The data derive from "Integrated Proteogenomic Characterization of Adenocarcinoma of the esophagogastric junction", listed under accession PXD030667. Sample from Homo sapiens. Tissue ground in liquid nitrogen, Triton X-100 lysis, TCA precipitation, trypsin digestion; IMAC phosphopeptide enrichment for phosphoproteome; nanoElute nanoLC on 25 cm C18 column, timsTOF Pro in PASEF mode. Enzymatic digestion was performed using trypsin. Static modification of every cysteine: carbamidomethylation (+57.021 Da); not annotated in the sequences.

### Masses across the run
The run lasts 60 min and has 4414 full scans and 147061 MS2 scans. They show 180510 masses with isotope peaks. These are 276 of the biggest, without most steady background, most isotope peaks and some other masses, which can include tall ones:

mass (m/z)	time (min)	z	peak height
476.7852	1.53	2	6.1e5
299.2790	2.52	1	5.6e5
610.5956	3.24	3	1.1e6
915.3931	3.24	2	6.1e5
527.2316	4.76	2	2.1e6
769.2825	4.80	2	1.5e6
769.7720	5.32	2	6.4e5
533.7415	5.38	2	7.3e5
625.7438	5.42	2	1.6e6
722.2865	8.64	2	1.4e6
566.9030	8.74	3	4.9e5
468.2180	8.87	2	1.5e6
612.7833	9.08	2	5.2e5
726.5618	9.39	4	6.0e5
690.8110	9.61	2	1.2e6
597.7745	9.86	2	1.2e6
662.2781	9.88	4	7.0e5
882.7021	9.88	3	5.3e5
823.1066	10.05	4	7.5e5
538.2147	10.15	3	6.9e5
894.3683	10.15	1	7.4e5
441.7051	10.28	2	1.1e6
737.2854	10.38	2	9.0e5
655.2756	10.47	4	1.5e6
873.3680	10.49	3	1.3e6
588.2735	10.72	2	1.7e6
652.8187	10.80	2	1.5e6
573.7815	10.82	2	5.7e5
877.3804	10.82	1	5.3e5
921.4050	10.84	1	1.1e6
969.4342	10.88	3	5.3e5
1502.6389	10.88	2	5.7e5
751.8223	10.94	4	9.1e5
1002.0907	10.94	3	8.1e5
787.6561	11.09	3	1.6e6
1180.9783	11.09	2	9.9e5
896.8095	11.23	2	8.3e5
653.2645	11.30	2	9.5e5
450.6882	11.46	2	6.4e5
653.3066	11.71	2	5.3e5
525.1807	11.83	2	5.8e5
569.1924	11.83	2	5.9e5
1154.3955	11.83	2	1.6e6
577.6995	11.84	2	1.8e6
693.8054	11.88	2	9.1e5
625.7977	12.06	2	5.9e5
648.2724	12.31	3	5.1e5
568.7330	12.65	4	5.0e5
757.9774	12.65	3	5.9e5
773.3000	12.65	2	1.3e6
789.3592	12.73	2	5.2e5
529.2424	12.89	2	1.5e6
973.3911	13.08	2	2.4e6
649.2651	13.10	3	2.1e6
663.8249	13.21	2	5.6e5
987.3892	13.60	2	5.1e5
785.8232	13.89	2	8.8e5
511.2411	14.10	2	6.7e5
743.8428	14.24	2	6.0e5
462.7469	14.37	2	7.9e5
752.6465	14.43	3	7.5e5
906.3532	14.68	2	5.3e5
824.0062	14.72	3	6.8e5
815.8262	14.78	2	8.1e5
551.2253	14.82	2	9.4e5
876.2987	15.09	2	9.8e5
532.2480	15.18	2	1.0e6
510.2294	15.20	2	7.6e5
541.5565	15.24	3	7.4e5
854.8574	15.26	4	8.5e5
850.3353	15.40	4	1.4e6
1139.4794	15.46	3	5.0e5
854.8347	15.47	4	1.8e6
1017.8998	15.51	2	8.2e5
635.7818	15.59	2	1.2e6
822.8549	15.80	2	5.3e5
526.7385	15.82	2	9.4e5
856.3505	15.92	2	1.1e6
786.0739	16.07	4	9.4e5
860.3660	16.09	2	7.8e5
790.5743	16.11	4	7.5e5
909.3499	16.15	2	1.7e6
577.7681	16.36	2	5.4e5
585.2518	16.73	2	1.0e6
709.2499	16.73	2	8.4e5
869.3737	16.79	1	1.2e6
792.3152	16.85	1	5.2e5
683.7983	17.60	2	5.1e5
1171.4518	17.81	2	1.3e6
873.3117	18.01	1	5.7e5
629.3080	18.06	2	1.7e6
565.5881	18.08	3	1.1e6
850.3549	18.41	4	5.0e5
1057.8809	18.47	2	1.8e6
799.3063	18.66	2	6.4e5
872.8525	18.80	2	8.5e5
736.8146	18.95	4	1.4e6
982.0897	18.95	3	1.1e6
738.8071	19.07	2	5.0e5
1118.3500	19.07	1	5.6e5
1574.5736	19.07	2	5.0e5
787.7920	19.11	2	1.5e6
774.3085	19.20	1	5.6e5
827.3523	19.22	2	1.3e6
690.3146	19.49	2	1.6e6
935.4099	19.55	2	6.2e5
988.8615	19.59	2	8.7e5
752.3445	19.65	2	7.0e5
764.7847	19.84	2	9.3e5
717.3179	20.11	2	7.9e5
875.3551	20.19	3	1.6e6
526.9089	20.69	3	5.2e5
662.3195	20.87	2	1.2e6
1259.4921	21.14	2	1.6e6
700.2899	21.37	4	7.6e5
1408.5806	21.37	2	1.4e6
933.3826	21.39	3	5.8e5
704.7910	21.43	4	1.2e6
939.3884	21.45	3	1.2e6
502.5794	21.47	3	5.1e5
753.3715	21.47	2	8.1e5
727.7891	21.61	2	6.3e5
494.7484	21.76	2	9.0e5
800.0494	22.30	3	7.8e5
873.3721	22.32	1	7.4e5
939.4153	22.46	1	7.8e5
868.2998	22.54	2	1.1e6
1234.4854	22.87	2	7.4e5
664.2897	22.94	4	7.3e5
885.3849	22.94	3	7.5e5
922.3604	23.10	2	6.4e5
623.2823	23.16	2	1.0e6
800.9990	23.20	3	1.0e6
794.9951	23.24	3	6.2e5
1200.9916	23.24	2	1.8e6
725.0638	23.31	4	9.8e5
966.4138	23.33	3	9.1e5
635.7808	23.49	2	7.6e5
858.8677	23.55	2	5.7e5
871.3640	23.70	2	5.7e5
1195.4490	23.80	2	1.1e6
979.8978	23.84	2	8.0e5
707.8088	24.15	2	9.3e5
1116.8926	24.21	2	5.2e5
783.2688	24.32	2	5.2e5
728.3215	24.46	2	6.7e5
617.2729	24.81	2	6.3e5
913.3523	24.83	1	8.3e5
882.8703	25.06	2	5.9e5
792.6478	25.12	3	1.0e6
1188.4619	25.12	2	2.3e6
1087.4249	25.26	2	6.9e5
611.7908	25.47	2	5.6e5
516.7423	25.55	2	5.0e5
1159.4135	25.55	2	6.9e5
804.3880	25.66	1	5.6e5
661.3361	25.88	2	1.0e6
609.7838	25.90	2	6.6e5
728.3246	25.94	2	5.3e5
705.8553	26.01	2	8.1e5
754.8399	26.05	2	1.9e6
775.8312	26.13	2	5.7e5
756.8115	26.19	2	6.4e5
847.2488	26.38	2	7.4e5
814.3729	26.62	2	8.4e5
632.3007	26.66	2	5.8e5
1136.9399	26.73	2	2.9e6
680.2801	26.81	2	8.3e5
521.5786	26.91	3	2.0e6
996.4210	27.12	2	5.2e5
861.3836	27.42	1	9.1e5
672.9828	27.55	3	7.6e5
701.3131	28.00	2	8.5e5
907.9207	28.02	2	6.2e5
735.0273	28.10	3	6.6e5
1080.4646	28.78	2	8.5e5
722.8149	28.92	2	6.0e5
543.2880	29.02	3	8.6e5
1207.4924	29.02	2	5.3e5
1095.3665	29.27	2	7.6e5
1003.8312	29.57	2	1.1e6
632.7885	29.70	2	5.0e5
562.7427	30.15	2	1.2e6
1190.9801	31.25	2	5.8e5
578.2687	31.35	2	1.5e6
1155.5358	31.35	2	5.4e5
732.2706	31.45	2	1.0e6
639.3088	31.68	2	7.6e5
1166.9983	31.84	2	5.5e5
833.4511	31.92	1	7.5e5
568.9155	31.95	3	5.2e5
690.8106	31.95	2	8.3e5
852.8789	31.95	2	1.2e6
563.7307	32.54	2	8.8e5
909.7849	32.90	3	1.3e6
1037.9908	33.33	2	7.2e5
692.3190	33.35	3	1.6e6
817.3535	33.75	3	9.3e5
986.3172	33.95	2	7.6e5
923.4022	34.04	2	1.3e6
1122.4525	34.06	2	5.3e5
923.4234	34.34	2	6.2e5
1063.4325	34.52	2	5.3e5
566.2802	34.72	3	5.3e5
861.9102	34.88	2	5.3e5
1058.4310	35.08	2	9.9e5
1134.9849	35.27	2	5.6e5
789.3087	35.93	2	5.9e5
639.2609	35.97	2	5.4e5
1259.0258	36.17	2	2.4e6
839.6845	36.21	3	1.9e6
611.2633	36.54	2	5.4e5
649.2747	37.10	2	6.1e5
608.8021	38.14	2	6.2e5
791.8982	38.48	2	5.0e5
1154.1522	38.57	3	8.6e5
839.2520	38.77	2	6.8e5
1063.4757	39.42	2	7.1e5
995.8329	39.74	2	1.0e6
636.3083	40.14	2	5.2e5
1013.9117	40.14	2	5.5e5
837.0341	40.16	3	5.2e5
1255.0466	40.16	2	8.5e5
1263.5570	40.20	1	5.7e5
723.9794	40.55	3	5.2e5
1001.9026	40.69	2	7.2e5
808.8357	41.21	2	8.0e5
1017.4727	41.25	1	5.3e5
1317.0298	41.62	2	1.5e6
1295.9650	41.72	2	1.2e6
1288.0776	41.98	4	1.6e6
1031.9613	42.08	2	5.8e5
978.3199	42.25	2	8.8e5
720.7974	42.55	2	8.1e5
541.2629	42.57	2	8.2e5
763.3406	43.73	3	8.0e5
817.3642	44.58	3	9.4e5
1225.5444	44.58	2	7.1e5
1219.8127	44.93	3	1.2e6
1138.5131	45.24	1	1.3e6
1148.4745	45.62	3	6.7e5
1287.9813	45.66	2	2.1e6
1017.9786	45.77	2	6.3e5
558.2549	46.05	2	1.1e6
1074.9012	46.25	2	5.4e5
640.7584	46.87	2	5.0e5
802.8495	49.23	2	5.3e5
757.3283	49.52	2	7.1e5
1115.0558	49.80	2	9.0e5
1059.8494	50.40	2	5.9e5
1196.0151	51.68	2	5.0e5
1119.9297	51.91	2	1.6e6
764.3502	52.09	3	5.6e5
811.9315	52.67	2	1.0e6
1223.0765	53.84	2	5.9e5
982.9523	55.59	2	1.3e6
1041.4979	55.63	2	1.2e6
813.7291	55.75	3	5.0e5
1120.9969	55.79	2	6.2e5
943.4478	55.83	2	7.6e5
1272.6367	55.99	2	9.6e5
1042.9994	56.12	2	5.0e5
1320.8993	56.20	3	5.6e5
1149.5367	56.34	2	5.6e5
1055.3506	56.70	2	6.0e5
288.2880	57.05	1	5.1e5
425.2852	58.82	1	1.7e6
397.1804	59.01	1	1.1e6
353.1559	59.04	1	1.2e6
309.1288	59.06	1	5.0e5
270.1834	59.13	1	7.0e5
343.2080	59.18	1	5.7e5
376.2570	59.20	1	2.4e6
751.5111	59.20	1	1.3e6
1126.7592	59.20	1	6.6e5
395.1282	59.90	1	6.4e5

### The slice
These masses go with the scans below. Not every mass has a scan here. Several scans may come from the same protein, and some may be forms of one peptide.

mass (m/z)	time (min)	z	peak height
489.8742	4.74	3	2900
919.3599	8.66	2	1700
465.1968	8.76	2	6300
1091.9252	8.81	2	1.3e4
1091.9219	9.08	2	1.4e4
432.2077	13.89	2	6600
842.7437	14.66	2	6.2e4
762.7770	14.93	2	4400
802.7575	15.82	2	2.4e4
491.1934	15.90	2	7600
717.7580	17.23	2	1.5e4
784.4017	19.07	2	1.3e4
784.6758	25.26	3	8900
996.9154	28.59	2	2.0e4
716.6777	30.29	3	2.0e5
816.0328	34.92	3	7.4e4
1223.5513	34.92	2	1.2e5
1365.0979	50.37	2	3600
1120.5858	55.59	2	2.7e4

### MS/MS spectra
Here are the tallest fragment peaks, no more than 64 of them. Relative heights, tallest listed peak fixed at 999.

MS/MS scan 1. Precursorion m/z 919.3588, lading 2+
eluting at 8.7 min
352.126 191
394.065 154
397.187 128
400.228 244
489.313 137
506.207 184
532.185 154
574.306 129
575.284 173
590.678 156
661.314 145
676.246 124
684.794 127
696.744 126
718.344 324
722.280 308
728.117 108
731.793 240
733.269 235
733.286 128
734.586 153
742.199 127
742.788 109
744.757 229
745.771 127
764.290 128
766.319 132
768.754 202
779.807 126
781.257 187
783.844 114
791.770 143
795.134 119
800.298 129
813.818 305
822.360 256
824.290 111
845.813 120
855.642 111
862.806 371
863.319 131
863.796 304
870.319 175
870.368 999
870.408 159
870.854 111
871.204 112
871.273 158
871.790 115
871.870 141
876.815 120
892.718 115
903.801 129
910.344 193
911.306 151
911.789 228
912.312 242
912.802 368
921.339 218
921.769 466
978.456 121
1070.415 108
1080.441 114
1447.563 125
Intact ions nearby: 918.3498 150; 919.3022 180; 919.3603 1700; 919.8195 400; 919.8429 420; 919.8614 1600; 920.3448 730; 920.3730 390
Suggested sequence: SSSSGSGSGSTS[+79.9663]AGSSSPGAR [0.20]; else SSSSGSGSGS[+79.9663]TSAGSSSPGAR [0.10]; else SSSSGSGS[+79.9663]GSTSAGSSSPGAR [0.10]; else SSSSGSGSGST[+79.9663]SAGSSSPGAR [0.05]
Positional isomers that this scan does not fully resolve.
Annotated peaks, assuming the first:
400.228,y4
661.314,y7
718.344,y8
779.807,y18-H2O²⁺
676.246,b9-H2O
870.368,p-H3PO4²⁺
910.344,p-H2O²⁺

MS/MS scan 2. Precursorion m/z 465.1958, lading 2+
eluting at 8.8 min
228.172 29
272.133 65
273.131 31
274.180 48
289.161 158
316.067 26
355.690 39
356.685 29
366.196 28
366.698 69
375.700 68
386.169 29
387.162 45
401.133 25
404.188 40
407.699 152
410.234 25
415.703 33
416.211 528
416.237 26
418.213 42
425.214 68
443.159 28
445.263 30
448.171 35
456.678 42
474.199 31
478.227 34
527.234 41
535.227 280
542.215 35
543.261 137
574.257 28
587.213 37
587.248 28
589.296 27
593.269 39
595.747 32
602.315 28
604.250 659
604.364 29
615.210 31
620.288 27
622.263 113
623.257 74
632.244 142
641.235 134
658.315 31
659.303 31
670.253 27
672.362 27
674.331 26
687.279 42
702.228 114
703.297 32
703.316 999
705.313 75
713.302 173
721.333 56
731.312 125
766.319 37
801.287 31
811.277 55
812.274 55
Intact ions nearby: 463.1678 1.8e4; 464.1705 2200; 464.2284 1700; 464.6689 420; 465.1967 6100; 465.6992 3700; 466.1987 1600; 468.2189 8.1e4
Suggested sequence: KVS[+79.9663]MDNR [0.99]
Annotated peaks:
289.161,y2
404.188,y3
535.227,y4
702.228,y5
801.287,y6
228.172,b2
641.235,b5
272.133,y2-NH3
387.162,y3-NH3
604.250,y5-H3PO4
703.316,y6-H3PO4
543.261,b5-H3PO4
416.211,p-H3PO4²⁺

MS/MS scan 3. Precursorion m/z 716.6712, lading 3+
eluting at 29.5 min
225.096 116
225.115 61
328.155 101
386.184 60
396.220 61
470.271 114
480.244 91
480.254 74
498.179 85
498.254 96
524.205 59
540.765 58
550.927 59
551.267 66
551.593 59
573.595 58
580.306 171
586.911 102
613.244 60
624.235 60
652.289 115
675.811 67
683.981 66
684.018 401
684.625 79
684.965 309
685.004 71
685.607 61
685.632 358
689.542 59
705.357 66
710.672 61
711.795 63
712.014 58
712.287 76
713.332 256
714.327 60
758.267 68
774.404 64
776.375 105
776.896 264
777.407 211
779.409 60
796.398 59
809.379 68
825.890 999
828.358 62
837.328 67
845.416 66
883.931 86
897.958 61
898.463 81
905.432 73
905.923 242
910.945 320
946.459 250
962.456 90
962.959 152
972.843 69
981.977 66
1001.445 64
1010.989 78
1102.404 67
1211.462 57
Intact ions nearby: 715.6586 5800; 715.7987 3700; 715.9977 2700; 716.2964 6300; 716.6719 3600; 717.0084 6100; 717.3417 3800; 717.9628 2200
Suggested sequence: SHILEQHPHTLDLS[+79.9663]PSEK [0.75]; else SHILEQHPHTLDLSPS[+79.9663]EK [0.10]
Positional isomers that this scan does not fully resolve.
Annotated peaks, assuming the first:
652.289,y11²⁺
905.923,y15²⁺
962.456,y16²⁺
225.096,b2
580.306,b5
845.416,b7
1001.445,b17²⁺
837.328,y7-H2O
981.977,y17-H3PO4²⁺
684.018,p-H3PO4³⁺
710.672,p-H2O³⁺
962.959,y16²⁺ M+1

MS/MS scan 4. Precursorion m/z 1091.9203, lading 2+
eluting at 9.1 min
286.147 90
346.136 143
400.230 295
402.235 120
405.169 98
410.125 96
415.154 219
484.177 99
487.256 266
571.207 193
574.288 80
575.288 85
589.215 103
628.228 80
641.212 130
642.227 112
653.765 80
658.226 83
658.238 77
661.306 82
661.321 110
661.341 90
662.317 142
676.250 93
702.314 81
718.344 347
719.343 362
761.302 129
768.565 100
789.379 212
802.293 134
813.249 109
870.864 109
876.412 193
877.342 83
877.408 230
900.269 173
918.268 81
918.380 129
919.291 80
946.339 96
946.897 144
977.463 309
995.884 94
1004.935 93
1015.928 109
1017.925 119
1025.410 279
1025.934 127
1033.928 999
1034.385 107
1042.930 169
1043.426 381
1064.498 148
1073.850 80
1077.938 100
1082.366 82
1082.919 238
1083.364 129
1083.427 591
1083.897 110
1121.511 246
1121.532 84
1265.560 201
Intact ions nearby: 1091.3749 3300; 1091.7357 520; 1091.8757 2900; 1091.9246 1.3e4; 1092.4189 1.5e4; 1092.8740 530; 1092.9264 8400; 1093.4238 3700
Suggested sequence: SSGNSSS[+79.9663]SGSGSGSTSAGSSSPGAR [0.30]; else SSGNSSSS[+79.9663]GSGSGSTSAGSSSPGAR [0.20]; else SSGNS[+79.9663]SSSGSGSGSTSAGSSSPGAR [0.15]; else SSGNSS[+79.9663]SSGSGSGSTSAGSSSPGAR [0.15]
Positional isomers that this scan does not fully resolve.
Annotated peaks, assuming the first:
400.230,y4
487.256,y5
574.288,y6
661.321,y7
718.344,y8
789.379,y9
876.412,y10
977.463,y11
1064.498,y12
1121.511,y13
1265.560,y15
346.136,b4
918.268,b10
286.147,y3-NH3
995.884,y23-H2O²⁺
415.154,b5-H2O
589.215,b7-H3PO4
676.250,b8-H3PO4
813.249,b9-H2O
900.269,b10-H2O
877.342,b11-H3PO4
1042.930,p-H3PO4²⁺
1082.919,p-H2O²⁺
1083.427,p-NH3²⁺
1043.426,p-H3PO4²⁺ M+1

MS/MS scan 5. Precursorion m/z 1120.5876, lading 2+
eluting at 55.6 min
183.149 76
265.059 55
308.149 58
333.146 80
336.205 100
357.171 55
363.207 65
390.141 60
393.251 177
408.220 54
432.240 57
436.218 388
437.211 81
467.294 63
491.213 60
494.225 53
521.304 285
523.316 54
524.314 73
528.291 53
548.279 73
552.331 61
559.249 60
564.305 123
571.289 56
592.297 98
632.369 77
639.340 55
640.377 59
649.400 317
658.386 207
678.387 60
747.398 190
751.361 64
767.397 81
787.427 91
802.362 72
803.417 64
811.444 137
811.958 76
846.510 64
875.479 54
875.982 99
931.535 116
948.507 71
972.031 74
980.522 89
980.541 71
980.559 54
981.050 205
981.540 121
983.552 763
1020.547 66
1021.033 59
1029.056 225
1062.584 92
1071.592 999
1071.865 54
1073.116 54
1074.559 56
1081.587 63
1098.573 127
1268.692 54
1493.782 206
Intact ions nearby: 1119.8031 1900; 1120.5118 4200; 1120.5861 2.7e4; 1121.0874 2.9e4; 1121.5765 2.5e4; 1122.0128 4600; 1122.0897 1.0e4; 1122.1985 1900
Suggested sequence: IS[+79.9663]PIQKPQGLDPVEILQER [0.99]
Annotated peaks:
658.386,y5
787.427,y6
983.552,y8
1098.573,y9
1493.782,y13
747.398,y13²⁺
811.444,y14²⁺
875.479,y15²⁺
980.541,y17²⁺
640.377,y5-H2O
972.031,y17-NH3²⁺
393.251,b4-H3PO4
521.304,b5-H3PO4
649.400,b6-H3PO4
931.535,b9-H3PO4
678.387,b13-H3PO4²⁺
1071.592,p-H3PO4²⁺
265.059,internal S[+79.9663]P
467.294,internal PIQK
875.982,y15²⁺ M+1

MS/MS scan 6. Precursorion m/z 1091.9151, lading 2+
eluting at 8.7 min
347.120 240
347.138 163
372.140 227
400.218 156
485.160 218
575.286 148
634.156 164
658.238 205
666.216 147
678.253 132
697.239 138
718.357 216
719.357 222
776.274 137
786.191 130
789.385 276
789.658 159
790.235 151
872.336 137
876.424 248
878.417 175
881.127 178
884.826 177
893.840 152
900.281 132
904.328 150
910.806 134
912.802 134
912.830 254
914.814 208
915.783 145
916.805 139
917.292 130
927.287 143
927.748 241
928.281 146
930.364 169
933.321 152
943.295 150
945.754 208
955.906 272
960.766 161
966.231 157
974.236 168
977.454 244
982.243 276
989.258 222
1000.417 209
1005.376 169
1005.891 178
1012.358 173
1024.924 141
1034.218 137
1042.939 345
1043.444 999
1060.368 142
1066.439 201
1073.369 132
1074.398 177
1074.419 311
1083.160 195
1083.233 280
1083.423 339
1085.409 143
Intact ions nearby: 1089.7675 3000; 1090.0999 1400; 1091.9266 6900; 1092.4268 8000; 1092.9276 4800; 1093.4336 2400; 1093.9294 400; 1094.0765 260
Suggested sequence: SSGNSSSSGSGS[+79.9663]GSTSAGSSSPGAR [0.10]; else SSGNSSSSGSGSGS[+79.9663]TSAGSSSPGAR [0.10]; else SSGNSSSSGS[+79.9663]GSGSTSAGSSSPGAR [0.10]; else SSGNSSSS[+79.9663]GSGSGSTSAGSSSPGAR [0.05]
Positional isomers that this scan does not fully resolve.
Annotated peaks, assuming the first:
718.357,y8
789.385,y9
876.424,y10
977.454,y11
955.906,y23-H3PO4²⁺
1042.939,p-H3PO4²⁺
1083.423,p-NH3²⁺

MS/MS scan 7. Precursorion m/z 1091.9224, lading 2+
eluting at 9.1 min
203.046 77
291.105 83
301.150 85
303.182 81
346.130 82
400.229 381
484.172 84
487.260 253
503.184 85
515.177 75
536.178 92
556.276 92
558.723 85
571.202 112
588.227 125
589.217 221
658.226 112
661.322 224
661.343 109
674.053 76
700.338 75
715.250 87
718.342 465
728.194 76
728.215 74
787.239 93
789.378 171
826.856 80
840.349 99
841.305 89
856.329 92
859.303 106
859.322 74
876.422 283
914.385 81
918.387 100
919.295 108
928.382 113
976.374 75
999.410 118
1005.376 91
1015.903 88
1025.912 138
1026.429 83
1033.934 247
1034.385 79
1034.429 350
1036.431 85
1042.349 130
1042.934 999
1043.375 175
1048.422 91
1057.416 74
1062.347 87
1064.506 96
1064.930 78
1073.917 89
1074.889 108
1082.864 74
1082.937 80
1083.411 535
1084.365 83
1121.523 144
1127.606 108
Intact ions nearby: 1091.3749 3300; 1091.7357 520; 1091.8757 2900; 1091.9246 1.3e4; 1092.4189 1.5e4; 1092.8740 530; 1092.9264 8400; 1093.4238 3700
Suggested sequence: SSGNSSS[+79.9663]SGSGSGSTSAGSSSPGAR [0.25]; else SSGNSSSSGS[+79.9663]GSGSTSAGSSSPGAR [0.20]; else SSGNSS[+79.9663]SSGSGSGSTSAGSSSPGAR [0.20]; else SSGNSSSSGSGS[+79.9663]GSTSAGSSSPGAR [0.15]
Positional isomers that this scan does not fully resolve.
Annotated peaks, assuming the first:
303.182,y3
400.229,y4
487.260,y5
661.322,y7
718.342,y8
789.378,y9
876.422,y10
1064.506,y12
1121.523,y13
976.374,y22²⁺
1048.422,y24²⁺
346.130,b4
1062.347,b12
556.276,y6-H2O
700.338,y8-H2O
826.856,y20-H3PO4²⁺
999.410,y24-H3PO4²⁺
589.217,b7-H3PO4
1042.934,p-H3PO4²⁺
1082.937,p-H2O²⁺
1083.411,p-NH3²⁺

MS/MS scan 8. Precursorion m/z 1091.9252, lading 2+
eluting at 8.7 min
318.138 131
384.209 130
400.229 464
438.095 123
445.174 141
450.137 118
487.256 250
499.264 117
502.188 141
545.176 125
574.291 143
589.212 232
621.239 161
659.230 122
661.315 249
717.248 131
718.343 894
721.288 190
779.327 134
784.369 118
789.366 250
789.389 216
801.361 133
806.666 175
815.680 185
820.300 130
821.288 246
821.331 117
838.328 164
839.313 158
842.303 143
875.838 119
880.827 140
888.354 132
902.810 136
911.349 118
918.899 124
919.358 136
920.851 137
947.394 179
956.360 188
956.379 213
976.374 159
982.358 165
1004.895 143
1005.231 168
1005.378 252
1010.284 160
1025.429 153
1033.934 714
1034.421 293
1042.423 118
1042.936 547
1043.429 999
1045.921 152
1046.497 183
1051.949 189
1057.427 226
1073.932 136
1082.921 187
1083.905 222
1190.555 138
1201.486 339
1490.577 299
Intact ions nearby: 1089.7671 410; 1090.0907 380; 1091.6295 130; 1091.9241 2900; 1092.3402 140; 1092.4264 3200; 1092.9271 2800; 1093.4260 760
Suggested sequence: SSGNSSSSGSGSGSTS[+79.9663]AGSSSPGAR [0.90]; else SSGNSSSSGSGSGST[+79.9663]SAGSSSPGAR [0.05]
Positional isomers that this scan does not fully resolve.
Annotated peaks, assuming the first:
400.229,y4
487.256,y5
574.291,y6
661.315,y7
718.343,y8
789.389,y9
956.379,y10
1057.427,y11
1201.486,y13
875.838,y20²⁺
919.358,y21²⁺
976.374,y22²⁺
1004.895,y23²⁺
838.328,b10
982.358,b12
1046.497,y12-H3PO4
1190.555,y14-H3PO4
502.188,b6-H2O
589.212,b7-H2O
820.300,b10-H2O
821.288,b10-NH3
1042.936,p-H3PO4²⁺
1082.921,p-H2O²⁺
1043.429,p-H3PO4²⁺ M+1

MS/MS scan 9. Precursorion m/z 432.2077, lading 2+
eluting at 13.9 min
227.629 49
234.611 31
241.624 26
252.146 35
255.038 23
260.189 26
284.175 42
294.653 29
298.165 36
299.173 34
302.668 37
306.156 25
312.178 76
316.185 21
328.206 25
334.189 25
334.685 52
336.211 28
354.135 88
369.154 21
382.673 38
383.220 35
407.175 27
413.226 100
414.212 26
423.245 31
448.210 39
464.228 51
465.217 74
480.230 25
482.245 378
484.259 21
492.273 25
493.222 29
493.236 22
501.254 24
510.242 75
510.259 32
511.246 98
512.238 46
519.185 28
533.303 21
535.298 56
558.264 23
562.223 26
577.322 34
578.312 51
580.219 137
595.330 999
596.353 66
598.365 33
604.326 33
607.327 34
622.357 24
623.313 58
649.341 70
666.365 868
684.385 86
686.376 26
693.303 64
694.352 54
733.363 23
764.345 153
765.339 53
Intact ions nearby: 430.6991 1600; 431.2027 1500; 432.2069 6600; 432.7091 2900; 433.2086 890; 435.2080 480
Suggested sequence: VALS[+79.9663]THR [0.95]
Annotated peaks:
312.178,y2
413.226,y3
580.219,y4
693.303,y5
764.345,y6
382.673,y6²⁺
482.245,y4-H3PO4
562.223,y4-H2O
241.624,y4-H3PO4²⁺
595.330,y5-H3PO4
298.165,y5-H3PO4²⁺
666.365,y6-H3PO4
383.220,p-H3PO4²⁺

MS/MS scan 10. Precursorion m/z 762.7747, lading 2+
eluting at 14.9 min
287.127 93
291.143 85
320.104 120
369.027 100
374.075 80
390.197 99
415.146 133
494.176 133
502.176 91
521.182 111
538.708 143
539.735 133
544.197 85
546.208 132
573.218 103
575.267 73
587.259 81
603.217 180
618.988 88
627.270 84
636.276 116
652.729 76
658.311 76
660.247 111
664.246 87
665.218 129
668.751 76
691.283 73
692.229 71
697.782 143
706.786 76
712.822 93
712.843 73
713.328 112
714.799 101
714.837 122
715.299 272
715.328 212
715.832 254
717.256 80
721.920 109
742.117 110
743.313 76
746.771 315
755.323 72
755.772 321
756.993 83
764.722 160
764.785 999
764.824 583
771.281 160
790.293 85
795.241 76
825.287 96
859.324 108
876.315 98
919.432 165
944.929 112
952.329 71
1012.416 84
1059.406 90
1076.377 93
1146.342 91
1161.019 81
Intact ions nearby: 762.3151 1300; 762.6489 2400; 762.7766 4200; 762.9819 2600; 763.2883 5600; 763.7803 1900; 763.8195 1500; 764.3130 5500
Suggested sequence: NAEEESESEAEEGD [0.90]
Annotated peaks:
320.104,y3
952.329,y9
573.218,b5
660.247,b6
876.315,b8
1076.377,b10
502.176,y5-H2O
771.281,b7-H2O

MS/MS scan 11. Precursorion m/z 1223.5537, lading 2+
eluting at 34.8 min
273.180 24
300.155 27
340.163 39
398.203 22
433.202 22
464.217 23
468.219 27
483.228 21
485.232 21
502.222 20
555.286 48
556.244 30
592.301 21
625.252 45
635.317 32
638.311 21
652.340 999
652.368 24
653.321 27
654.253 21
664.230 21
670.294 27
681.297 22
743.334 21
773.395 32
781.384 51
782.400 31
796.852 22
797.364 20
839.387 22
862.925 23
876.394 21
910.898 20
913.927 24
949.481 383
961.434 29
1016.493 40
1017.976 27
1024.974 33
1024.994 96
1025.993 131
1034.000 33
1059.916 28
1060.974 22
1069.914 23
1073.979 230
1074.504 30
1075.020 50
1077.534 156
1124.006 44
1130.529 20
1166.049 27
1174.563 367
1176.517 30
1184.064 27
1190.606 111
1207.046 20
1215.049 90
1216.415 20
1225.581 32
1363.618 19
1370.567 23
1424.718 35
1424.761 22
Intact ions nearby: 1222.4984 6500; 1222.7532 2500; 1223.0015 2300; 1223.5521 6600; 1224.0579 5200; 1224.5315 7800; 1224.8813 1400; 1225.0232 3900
Suggested sequence: AEVPGATGGDS[+79.9663]PHLQPAEPPGEPR [0.90]
Annotated peaks:
555.286,y5
652.340,y6
781.384,y7
949.481,y9
1077.534,y10
1190.606,y11
1424.718,y13
910.898,y17²⁺
961.434,y18²⁺
1073.979,y21²⁺
300.155,b3
635.317,y6-NH3
1024.994,y21-H3PO4²⁺
1174.563,p-H3PO4²⁺
1215.049,p-NH3²⁺

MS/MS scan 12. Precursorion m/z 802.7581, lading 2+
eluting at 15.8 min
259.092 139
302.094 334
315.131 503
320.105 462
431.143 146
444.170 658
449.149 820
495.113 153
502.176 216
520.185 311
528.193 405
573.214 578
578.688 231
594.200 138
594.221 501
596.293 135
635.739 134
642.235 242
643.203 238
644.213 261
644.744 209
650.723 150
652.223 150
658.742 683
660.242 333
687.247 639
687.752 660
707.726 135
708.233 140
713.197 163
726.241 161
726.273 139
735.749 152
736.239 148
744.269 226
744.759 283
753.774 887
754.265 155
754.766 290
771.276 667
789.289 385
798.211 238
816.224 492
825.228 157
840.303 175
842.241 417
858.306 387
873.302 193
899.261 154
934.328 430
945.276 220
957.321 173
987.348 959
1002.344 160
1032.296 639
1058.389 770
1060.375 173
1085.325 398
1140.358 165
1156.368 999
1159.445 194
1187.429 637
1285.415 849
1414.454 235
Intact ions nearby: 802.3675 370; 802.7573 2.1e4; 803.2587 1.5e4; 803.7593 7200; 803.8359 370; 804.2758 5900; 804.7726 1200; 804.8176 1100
Relative to scan 10, this peptide measures about 79.97 Da heavier. Recurring here: scan 10's b5, b6 and y3. Moved by the same mass: scan 10's b10 to 1156.368, y9 to 1032.296.
Suggested sequence: NAEEESES[+79.9663]EAEEGD [0.99]
Annotated peaks:
320.105,y3
449.149,y4
520.185,y5
816.224,y7
945.276,y8
1032.296,y9
315.131,b3
444.170,b4
573.214,b5
660.242,b6
789.289,b7
1085.325,b9
1156.368,b10
1285.415,b11
1414.454,b12
302.094,y3-H2O
431.143,y4-H2O
502.176,y5-H2O
798.211,y7-H2O
934.328,y9-H3PO4
642.235,b6-H2O
771.276,b7-H2O
858.306,b8-H3PO4
987.348,b9-H3PO4
1058.389,b10-H3PO4
1187.429,b11-H3PO4
753.774,p-H3PO4²⁺
259.092,internal EE

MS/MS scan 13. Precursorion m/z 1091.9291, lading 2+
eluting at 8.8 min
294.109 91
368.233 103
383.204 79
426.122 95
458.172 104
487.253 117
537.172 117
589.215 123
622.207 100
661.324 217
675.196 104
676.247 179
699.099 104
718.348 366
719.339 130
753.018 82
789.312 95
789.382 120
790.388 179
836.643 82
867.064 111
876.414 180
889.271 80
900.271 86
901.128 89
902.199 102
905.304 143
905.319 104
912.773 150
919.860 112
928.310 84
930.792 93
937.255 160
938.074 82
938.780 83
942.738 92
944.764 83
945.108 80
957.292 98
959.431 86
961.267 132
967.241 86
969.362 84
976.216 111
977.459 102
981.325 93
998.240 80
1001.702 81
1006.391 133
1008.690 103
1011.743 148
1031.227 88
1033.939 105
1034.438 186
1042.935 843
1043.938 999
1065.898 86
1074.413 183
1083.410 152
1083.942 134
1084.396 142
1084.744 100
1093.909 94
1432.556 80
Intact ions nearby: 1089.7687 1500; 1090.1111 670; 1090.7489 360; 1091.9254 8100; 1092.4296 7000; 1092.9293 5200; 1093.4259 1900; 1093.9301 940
Suggested sequence: SSGNSSSSGS[+79.9663]GSGSTSAGSSSPGAR [0.20]; else SSGNSSS[+79.9663]SGSGSGSTSAGSSSPGAR [0.15]; else S[+79.9663]SGNSSSSGSGSGSTSAGSSSPGAR [0.10]; else SSGNSSSS[+79.9663]GSGSGSTSAGSSSPGAR [0.10]
Positional isomers that this scan does not fully resolve.
Annotated peaks, assuming the first:
661.324,y7
718.348,y8
789.382,y9
876.414,y10
977.459,y11
1432.556,y16
383.204,y4-NH3
589.215,b7-H2O
676.247,b8-H2O
900.271,b10-H2O
957.292,b11-H2O
1042.935,p-H3PO4²⁺
1083.410,p-NH3²⁺

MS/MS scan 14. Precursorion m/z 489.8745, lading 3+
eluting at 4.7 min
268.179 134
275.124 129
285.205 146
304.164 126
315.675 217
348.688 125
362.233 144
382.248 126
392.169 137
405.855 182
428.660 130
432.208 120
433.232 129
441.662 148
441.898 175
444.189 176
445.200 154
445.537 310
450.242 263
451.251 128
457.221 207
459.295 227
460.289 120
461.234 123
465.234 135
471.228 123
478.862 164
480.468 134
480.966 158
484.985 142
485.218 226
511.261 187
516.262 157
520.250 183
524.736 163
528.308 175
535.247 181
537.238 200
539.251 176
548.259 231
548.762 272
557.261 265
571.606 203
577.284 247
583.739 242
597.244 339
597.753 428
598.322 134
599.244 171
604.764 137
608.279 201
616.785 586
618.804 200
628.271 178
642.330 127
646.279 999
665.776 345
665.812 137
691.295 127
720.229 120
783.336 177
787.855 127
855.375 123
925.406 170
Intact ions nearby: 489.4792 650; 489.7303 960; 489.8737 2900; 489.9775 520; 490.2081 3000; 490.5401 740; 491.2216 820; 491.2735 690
Suggested sequence: HHGLAAHS[+79.9663]SGEER [0.55]; else HHGLAAHSS[+79.9663]GEER [0.40]
Positional isomers that this scan does not fully resolve.
Annotated peaks, assuming the first:
304.164,y2
597.244,y11²⁺
665.776,y12²⁺
444.189,y12³⁺
275.124,b2
516.262,b5
646.279,y6-H3PO4
783.336,y7-H3PO4
392.169,y7-H3PO4²⁺
925.406,y9-H3PO4
548.259,y11-H3PO4²⁺
616.785,y12-H3PO4²⁺
457.221,p-H3PO4³⁺
548.762,y11-H3PO4²⁺ M+1

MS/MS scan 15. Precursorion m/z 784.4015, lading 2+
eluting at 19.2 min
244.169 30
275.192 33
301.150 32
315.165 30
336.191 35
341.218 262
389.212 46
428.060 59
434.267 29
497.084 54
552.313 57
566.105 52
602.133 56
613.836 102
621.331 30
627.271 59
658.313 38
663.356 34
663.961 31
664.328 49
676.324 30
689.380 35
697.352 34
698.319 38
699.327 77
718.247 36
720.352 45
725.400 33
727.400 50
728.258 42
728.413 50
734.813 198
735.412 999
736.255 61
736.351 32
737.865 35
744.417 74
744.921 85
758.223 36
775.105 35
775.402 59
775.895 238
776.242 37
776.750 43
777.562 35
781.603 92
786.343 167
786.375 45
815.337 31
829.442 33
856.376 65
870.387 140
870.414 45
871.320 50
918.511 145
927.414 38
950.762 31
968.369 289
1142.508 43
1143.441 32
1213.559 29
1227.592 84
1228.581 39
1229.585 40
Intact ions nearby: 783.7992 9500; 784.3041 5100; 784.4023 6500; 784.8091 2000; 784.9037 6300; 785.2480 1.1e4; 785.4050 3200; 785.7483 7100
Suggested sequence: GRPPAEKLS[+79.9663]PNPPK [0.90]
Annotated peaks:
244.169,y2
341.218,y3
552.313,y5
1227.592,b11
621.331,y6-H3PO4
918.511,b9-H3PO4
613.836,b12-H3PO4²⁺
735.412,p-H3PO4²⁺
775.402,p-H2O²⁺
775.895,p-NH3²⁺

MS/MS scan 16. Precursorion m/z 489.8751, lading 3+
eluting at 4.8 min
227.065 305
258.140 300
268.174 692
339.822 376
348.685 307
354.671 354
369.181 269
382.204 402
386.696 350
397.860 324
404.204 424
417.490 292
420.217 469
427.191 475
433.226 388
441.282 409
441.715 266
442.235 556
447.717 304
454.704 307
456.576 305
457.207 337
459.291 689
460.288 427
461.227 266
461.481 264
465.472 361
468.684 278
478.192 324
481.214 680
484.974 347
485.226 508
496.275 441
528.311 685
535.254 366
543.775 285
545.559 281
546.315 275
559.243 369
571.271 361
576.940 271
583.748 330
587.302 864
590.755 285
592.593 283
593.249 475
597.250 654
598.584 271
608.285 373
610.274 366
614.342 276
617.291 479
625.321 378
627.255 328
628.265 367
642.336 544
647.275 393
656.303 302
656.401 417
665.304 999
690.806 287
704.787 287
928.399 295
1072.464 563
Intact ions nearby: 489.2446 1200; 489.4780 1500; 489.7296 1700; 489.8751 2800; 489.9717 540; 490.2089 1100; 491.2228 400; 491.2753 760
Suggested sequence: HHGLAAHSS[+79.9663]GEER [0.80]; else HHGLAAHS[+79.9663]SGEER [0.10]
Positional isomers that this scan does not fully resolve.
Annotated peaks, assuming the first:
597.250,y11²⁺
587.302,b6
559.243,y5-H3PO4

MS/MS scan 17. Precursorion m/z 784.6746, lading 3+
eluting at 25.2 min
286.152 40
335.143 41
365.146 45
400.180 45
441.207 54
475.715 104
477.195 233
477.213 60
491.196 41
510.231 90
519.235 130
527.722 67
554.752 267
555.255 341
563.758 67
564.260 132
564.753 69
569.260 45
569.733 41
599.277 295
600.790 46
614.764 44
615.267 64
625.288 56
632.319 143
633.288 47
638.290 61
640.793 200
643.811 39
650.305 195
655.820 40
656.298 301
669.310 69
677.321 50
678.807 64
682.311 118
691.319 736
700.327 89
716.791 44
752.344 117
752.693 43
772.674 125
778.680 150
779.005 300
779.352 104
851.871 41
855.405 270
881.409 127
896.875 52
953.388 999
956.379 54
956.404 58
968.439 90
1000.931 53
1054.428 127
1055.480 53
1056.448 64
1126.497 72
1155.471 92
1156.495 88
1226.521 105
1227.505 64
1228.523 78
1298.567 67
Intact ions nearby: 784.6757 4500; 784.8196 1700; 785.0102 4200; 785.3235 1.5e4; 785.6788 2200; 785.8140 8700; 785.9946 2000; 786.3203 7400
Suggested sequence: no reliable match

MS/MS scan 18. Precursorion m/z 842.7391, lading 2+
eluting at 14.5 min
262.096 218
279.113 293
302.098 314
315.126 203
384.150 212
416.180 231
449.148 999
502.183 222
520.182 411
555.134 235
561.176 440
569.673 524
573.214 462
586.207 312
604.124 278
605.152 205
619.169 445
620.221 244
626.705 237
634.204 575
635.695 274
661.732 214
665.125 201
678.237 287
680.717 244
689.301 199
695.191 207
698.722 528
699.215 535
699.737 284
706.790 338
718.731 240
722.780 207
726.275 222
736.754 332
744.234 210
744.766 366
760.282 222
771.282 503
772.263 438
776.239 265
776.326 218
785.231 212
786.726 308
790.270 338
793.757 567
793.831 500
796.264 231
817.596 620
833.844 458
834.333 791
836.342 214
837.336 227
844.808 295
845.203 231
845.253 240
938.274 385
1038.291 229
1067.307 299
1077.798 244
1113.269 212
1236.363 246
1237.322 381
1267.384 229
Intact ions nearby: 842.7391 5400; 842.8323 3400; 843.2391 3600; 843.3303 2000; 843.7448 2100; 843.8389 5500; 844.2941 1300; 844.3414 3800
Against scan 12, this peptide measures about 79.96 Da heavier. Recurring here: that scan's b3, b5, y4 and y5.
Suggested sequence: NAEEES[+79.9663]ES[+79.9663]EAEEGD [0.99]
Annotated peaks:
449.148,y4
520.182,y5
315.126,b3
573.214,b5
302.098,y3-H2O
502.183,y5-H2O
771.282,b7-H3PO4
938.274,b8-H3PO4
1067.307,b9-H3PO4
1267.384,b11-H3PO4
793.757,p-H3PO4²⁺
555.134,internal EEES[+79.9663]

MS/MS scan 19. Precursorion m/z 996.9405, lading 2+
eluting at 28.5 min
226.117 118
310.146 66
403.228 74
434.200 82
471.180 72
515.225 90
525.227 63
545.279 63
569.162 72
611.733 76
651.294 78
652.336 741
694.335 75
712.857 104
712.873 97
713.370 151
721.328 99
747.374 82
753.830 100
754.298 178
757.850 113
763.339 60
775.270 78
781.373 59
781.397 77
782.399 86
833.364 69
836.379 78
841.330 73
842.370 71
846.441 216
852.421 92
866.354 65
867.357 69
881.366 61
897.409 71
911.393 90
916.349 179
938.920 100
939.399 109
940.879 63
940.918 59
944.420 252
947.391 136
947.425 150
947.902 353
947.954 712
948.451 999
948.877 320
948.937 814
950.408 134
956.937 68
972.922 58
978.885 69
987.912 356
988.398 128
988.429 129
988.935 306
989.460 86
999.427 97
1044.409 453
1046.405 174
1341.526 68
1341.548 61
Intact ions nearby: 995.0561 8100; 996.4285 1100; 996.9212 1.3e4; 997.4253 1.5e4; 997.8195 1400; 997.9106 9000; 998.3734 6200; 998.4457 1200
Suggested sequence: ATGGDS[+79.9663]PHLQPAEPPGEPR [0.35]
Annotated peaks:
652.336,y6
781.373,y7
852.421,y8
712.873,y13²⁺
569.162,b6
916.349,b9
1044.409,b10
1341.548,b13
747.374,y14-H3PO4²⁺
471.180,b6-H3PO4
947.954,p-H3PO4²⁺
988.429,p-NH3²⁺
713.370,y13²⁺ M+1
948.451,p-H3PO4²⁺ M+1

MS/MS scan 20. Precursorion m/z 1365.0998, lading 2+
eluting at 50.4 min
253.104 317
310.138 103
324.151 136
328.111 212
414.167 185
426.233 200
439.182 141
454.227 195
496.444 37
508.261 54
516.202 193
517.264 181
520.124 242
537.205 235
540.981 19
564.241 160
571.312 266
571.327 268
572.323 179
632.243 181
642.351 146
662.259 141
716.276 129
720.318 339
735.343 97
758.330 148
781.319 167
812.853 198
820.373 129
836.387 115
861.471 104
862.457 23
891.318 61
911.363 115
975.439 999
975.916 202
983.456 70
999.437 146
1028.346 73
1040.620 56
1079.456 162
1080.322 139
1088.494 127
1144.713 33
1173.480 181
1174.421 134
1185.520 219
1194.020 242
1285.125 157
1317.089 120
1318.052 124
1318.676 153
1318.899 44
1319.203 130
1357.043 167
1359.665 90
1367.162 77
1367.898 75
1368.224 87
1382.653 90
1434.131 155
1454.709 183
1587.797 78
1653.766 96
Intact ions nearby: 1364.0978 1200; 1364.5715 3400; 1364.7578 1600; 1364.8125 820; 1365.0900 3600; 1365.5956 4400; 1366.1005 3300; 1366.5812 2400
Suggested sequence: NLDPDPEPPSPDS[+79.9663]PTETFAAPAEVR [0.25]; else NLDPDPEPPSPDSPTET[+79.9663]FAAPAEVR [0.15]; else NLDPDPEPPS[+79.9663]PDSPTETFAAPAEVR [0.15]; else NLDPDPEPPSPDSPT[+79.9663]ETFAAPAEVR [0.05]
Positional isomers that this scan does not fully resolve.
Annotated peaks, assuming the first:
571.327,y5
642.351,y6
1194.020,y22²⁺
975.439,b9
1079.456,y20-NH3²⁺
1185.520,y22-NH3²⁺
310.138,internal PDP
328.111,internal DPD
439.182,internal PDPE

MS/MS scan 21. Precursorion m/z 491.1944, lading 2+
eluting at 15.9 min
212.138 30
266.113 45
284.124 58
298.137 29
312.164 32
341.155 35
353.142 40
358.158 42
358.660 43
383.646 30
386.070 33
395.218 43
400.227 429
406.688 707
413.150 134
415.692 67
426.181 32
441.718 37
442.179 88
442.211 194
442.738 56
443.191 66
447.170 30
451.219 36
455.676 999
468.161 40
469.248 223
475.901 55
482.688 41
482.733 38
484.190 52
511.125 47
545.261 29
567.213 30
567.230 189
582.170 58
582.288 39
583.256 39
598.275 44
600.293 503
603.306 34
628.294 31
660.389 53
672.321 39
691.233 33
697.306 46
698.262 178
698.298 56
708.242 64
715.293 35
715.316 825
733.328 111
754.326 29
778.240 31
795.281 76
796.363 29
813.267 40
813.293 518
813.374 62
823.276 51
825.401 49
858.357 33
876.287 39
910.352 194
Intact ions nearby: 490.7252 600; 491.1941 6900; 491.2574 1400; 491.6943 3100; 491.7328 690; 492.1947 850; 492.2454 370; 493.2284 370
Suggested sequence: APDMS[+79.9663]PQR [0.99]
Annotated peaks:
400.227,y3
567.230,y4
698.262,y5
813.293,y6
910.352,y7
455.676,y7²⁺
284.124,b3
582.170,b5
469.248,y4-H3PO4
600.293,y5-H3PO4
715.316,y6-H3PO4
795.281,y6-H2O
358.158,y6-H3PO4²⁺
406.688,y7-H3PO4²⁺
447.170,y7-NH3²⁺
266.113,b3-H2O
484.190,b5-H3PO4
442.211,p-H3PO4²⁺
482.688,p-NH3²⁺
511.125,internal PDMS[+79.9663]

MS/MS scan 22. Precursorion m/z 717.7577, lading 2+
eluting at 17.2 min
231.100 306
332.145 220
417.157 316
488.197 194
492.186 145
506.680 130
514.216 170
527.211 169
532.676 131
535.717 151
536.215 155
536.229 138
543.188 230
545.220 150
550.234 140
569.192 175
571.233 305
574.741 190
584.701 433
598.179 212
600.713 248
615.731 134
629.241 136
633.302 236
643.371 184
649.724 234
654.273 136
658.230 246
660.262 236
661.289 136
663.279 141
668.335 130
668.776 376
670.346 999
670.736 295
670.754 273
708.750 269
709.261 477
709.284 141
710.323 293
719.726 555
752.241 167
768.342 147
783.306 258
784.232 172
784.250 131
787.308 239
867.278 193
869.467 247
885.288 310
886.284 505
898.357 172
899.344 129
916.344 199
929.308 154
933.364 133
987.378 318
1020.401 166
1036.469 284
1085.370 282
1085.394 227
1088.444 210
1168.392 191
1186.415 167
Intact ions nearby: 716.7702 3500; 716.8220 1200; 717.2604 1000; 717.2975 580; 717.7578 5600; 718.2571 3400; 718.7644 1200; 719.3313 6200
Suggested sequence: TDAEAT[+79.9663]DTEATET [0.85]; else T[+79.9663]DAEATDTEATET [0.05]
Positional isomers that this scan does not fully resolve.
Annotated peaks, assuming the first:
550.234,y5
417.157,b4
488.197,b5
784.232,b7
885.288,b8
1085.370,b10
1186.415,b11
231.100,y2-H2O
332.145,y3-H2O
929.308,y8-H2O
571.233,b6-H3PO4
787.308,b8-H3PO4
867.278,b8-H2O
916.344,b9-H3PO4
987.378,b10-H3PO4
1088.444,b11-H3PO4
1168.392,b11-H2O
668.776,p-H3PO4²⁺
708.750,p-H2O²⁺
709.261,p-NH3²⁺

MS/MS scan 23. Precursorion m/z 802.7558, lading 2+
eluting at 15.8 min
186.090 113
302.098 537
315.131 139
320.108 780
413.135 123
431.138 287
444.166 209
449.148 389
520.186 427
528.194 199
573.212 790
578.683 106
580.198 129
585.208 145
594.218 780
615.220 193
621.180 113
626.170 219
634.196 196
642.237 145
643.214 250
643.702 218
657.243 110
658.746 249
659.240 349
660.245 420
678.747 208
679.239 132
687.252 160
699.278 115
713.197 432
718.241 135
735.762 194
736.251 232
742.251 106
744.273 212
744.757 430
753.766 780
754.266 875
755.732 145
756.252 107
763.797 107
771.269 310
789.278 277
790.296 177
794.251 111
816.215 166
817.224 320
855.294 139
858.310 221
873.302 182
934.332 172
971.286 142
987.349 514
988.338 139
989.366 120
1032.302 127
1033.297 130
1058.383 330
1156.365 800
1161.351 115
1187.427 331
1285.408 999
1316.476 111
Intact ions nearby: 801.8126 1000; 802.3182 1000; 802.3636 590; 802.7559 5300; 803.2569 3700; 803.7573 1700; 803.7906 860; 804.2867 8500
Same precursor as scan 12 and at about the same time. Shared peaks include scan 12's b7, b10, b11, y3, y4, y5, y7 and y9.
Suggested sequence: NAEEESES[+79.9663]EAEEGD [0.90]; else NAEEES[+79.9663]ESEAEEGD [0.10]
Positional isomers that this scan does not fully resolve.
Annotated peaks, assuming the first:
320.108,y3
449.148,y4
520.186,y5
816.215,y7
1032.302,y9
1161.351,y10
186.090,b2
315.131,b3
444.166,b4
573.212,b5
660.245,b6
789.278,b7
1156.365,b10
1285.408,b11
302.098,y3-H2O
431.138,y4-H2O
718.241,y7-H3PO4
934.332,y9-H3PO4
642.237,b6-H2O
643.214,b6-NH3
771.269,b7-H2O
858.310,b8-H3PO4
987.349,b9-H3PO4
1058.383,b10-H3PO4
1187.427,b11-H3PO4
1316.476,b12-H3PO4
753.766,p-H3PO4²⁺
794.251,p-NH3²⁺
754.266,p-H3PO4²⁺ M+1
1033.297,y9 M+1

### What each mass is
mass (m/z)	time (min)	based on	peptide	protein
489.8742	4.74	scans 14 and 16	HHGLAAHSS[+79.9663]GEER (site uncertain)	SIGLEC7
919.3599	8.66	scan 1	SSSSGSGSGSTS[+79.9663]AGSSSPGAR (only a guess)	ASPH, if the peptide is right
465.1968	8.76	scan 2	KVS[+79.9663]MDNR	BZW1
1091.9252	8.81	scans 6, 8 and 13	SSGNSSSSGSGSGSTS[+79.9663]AGSSSPGAR (site uncertain)	ASPH
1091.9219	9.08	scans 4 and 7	SSGNSSS[+79.9663]SGSGSGSTSAGSSSPGAR (only a guess)	ASPH, if the peptide is right
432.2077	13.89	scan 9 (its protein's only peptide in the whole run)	VALS[+79.9663]THR	PHKG2 (rests on one peptide)
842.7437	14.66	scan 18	NAEEES[+79.9663]ES[+79.9663]EAEEGD	BZW1
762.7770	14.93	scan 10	NAEEESESEAEEGD	BZW1
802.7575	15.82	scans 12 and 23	NAEEESES[+79.9663]EAEEGD	BZW1
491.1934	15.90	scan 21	APDMS[+79.9663]PQR	RBBP8NL
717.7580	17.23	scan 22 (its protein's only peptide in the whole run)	TDAEAT[+79.9663]DTEATET (site uncertain)	MRPS16 (rests on one peptide)
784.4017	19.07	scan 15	GRPPAEKLS[+79.9663]PNPPK	SMARCA2
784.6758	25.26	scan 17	not assigned	-
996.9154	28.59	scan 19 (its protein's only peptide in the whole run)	ATGGDS[+79.9663]PHLQPAEPPGEPR (only a guess)	MYEF2, if the peptide is right (rests on one peptide)
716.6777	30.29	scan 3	SHILEQHPHTLDLS[+79.9663]PSEK (site uncertain)	SPINDOC
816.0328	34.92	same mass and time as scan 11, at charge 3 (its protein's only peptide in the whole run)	AEVPGATGGDS[+79.9663]PHLQPAEPPGEPR	MYEF2 (rests on one peptide)
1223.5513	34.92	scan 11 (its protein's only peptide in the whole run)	AEVPGATGGDS[+79.9663]PHLQPAEPPGEPR	MYEF2 (rests on one peptide)
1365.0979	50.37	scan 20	NLDPDPEPPSPDS[+79.9663]PTETFAAPAEVR (only a guess)	SPINDOC, if the peptide is right
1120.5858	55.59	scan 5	IS[+79.9663]PIQKPQGLDPVEILQER	SMARCA2

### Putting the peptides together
- Scans 2, 10, 12, 18 and 23: 2 peptides of eIF5-mimic protein 2 (BZW1, Q7L1Q6). These scans cover residues 208-214 and 406-419 of its 419 residues.
- Scans 5 and 15: 2 peptides of SWI/SNF-related matrix-associated actin-dependent regulator of chromatin subfamily A member 2 (SMARCA2, P51531). These scans cover residues 328-346 and 1369-1382 of its 1590 residues.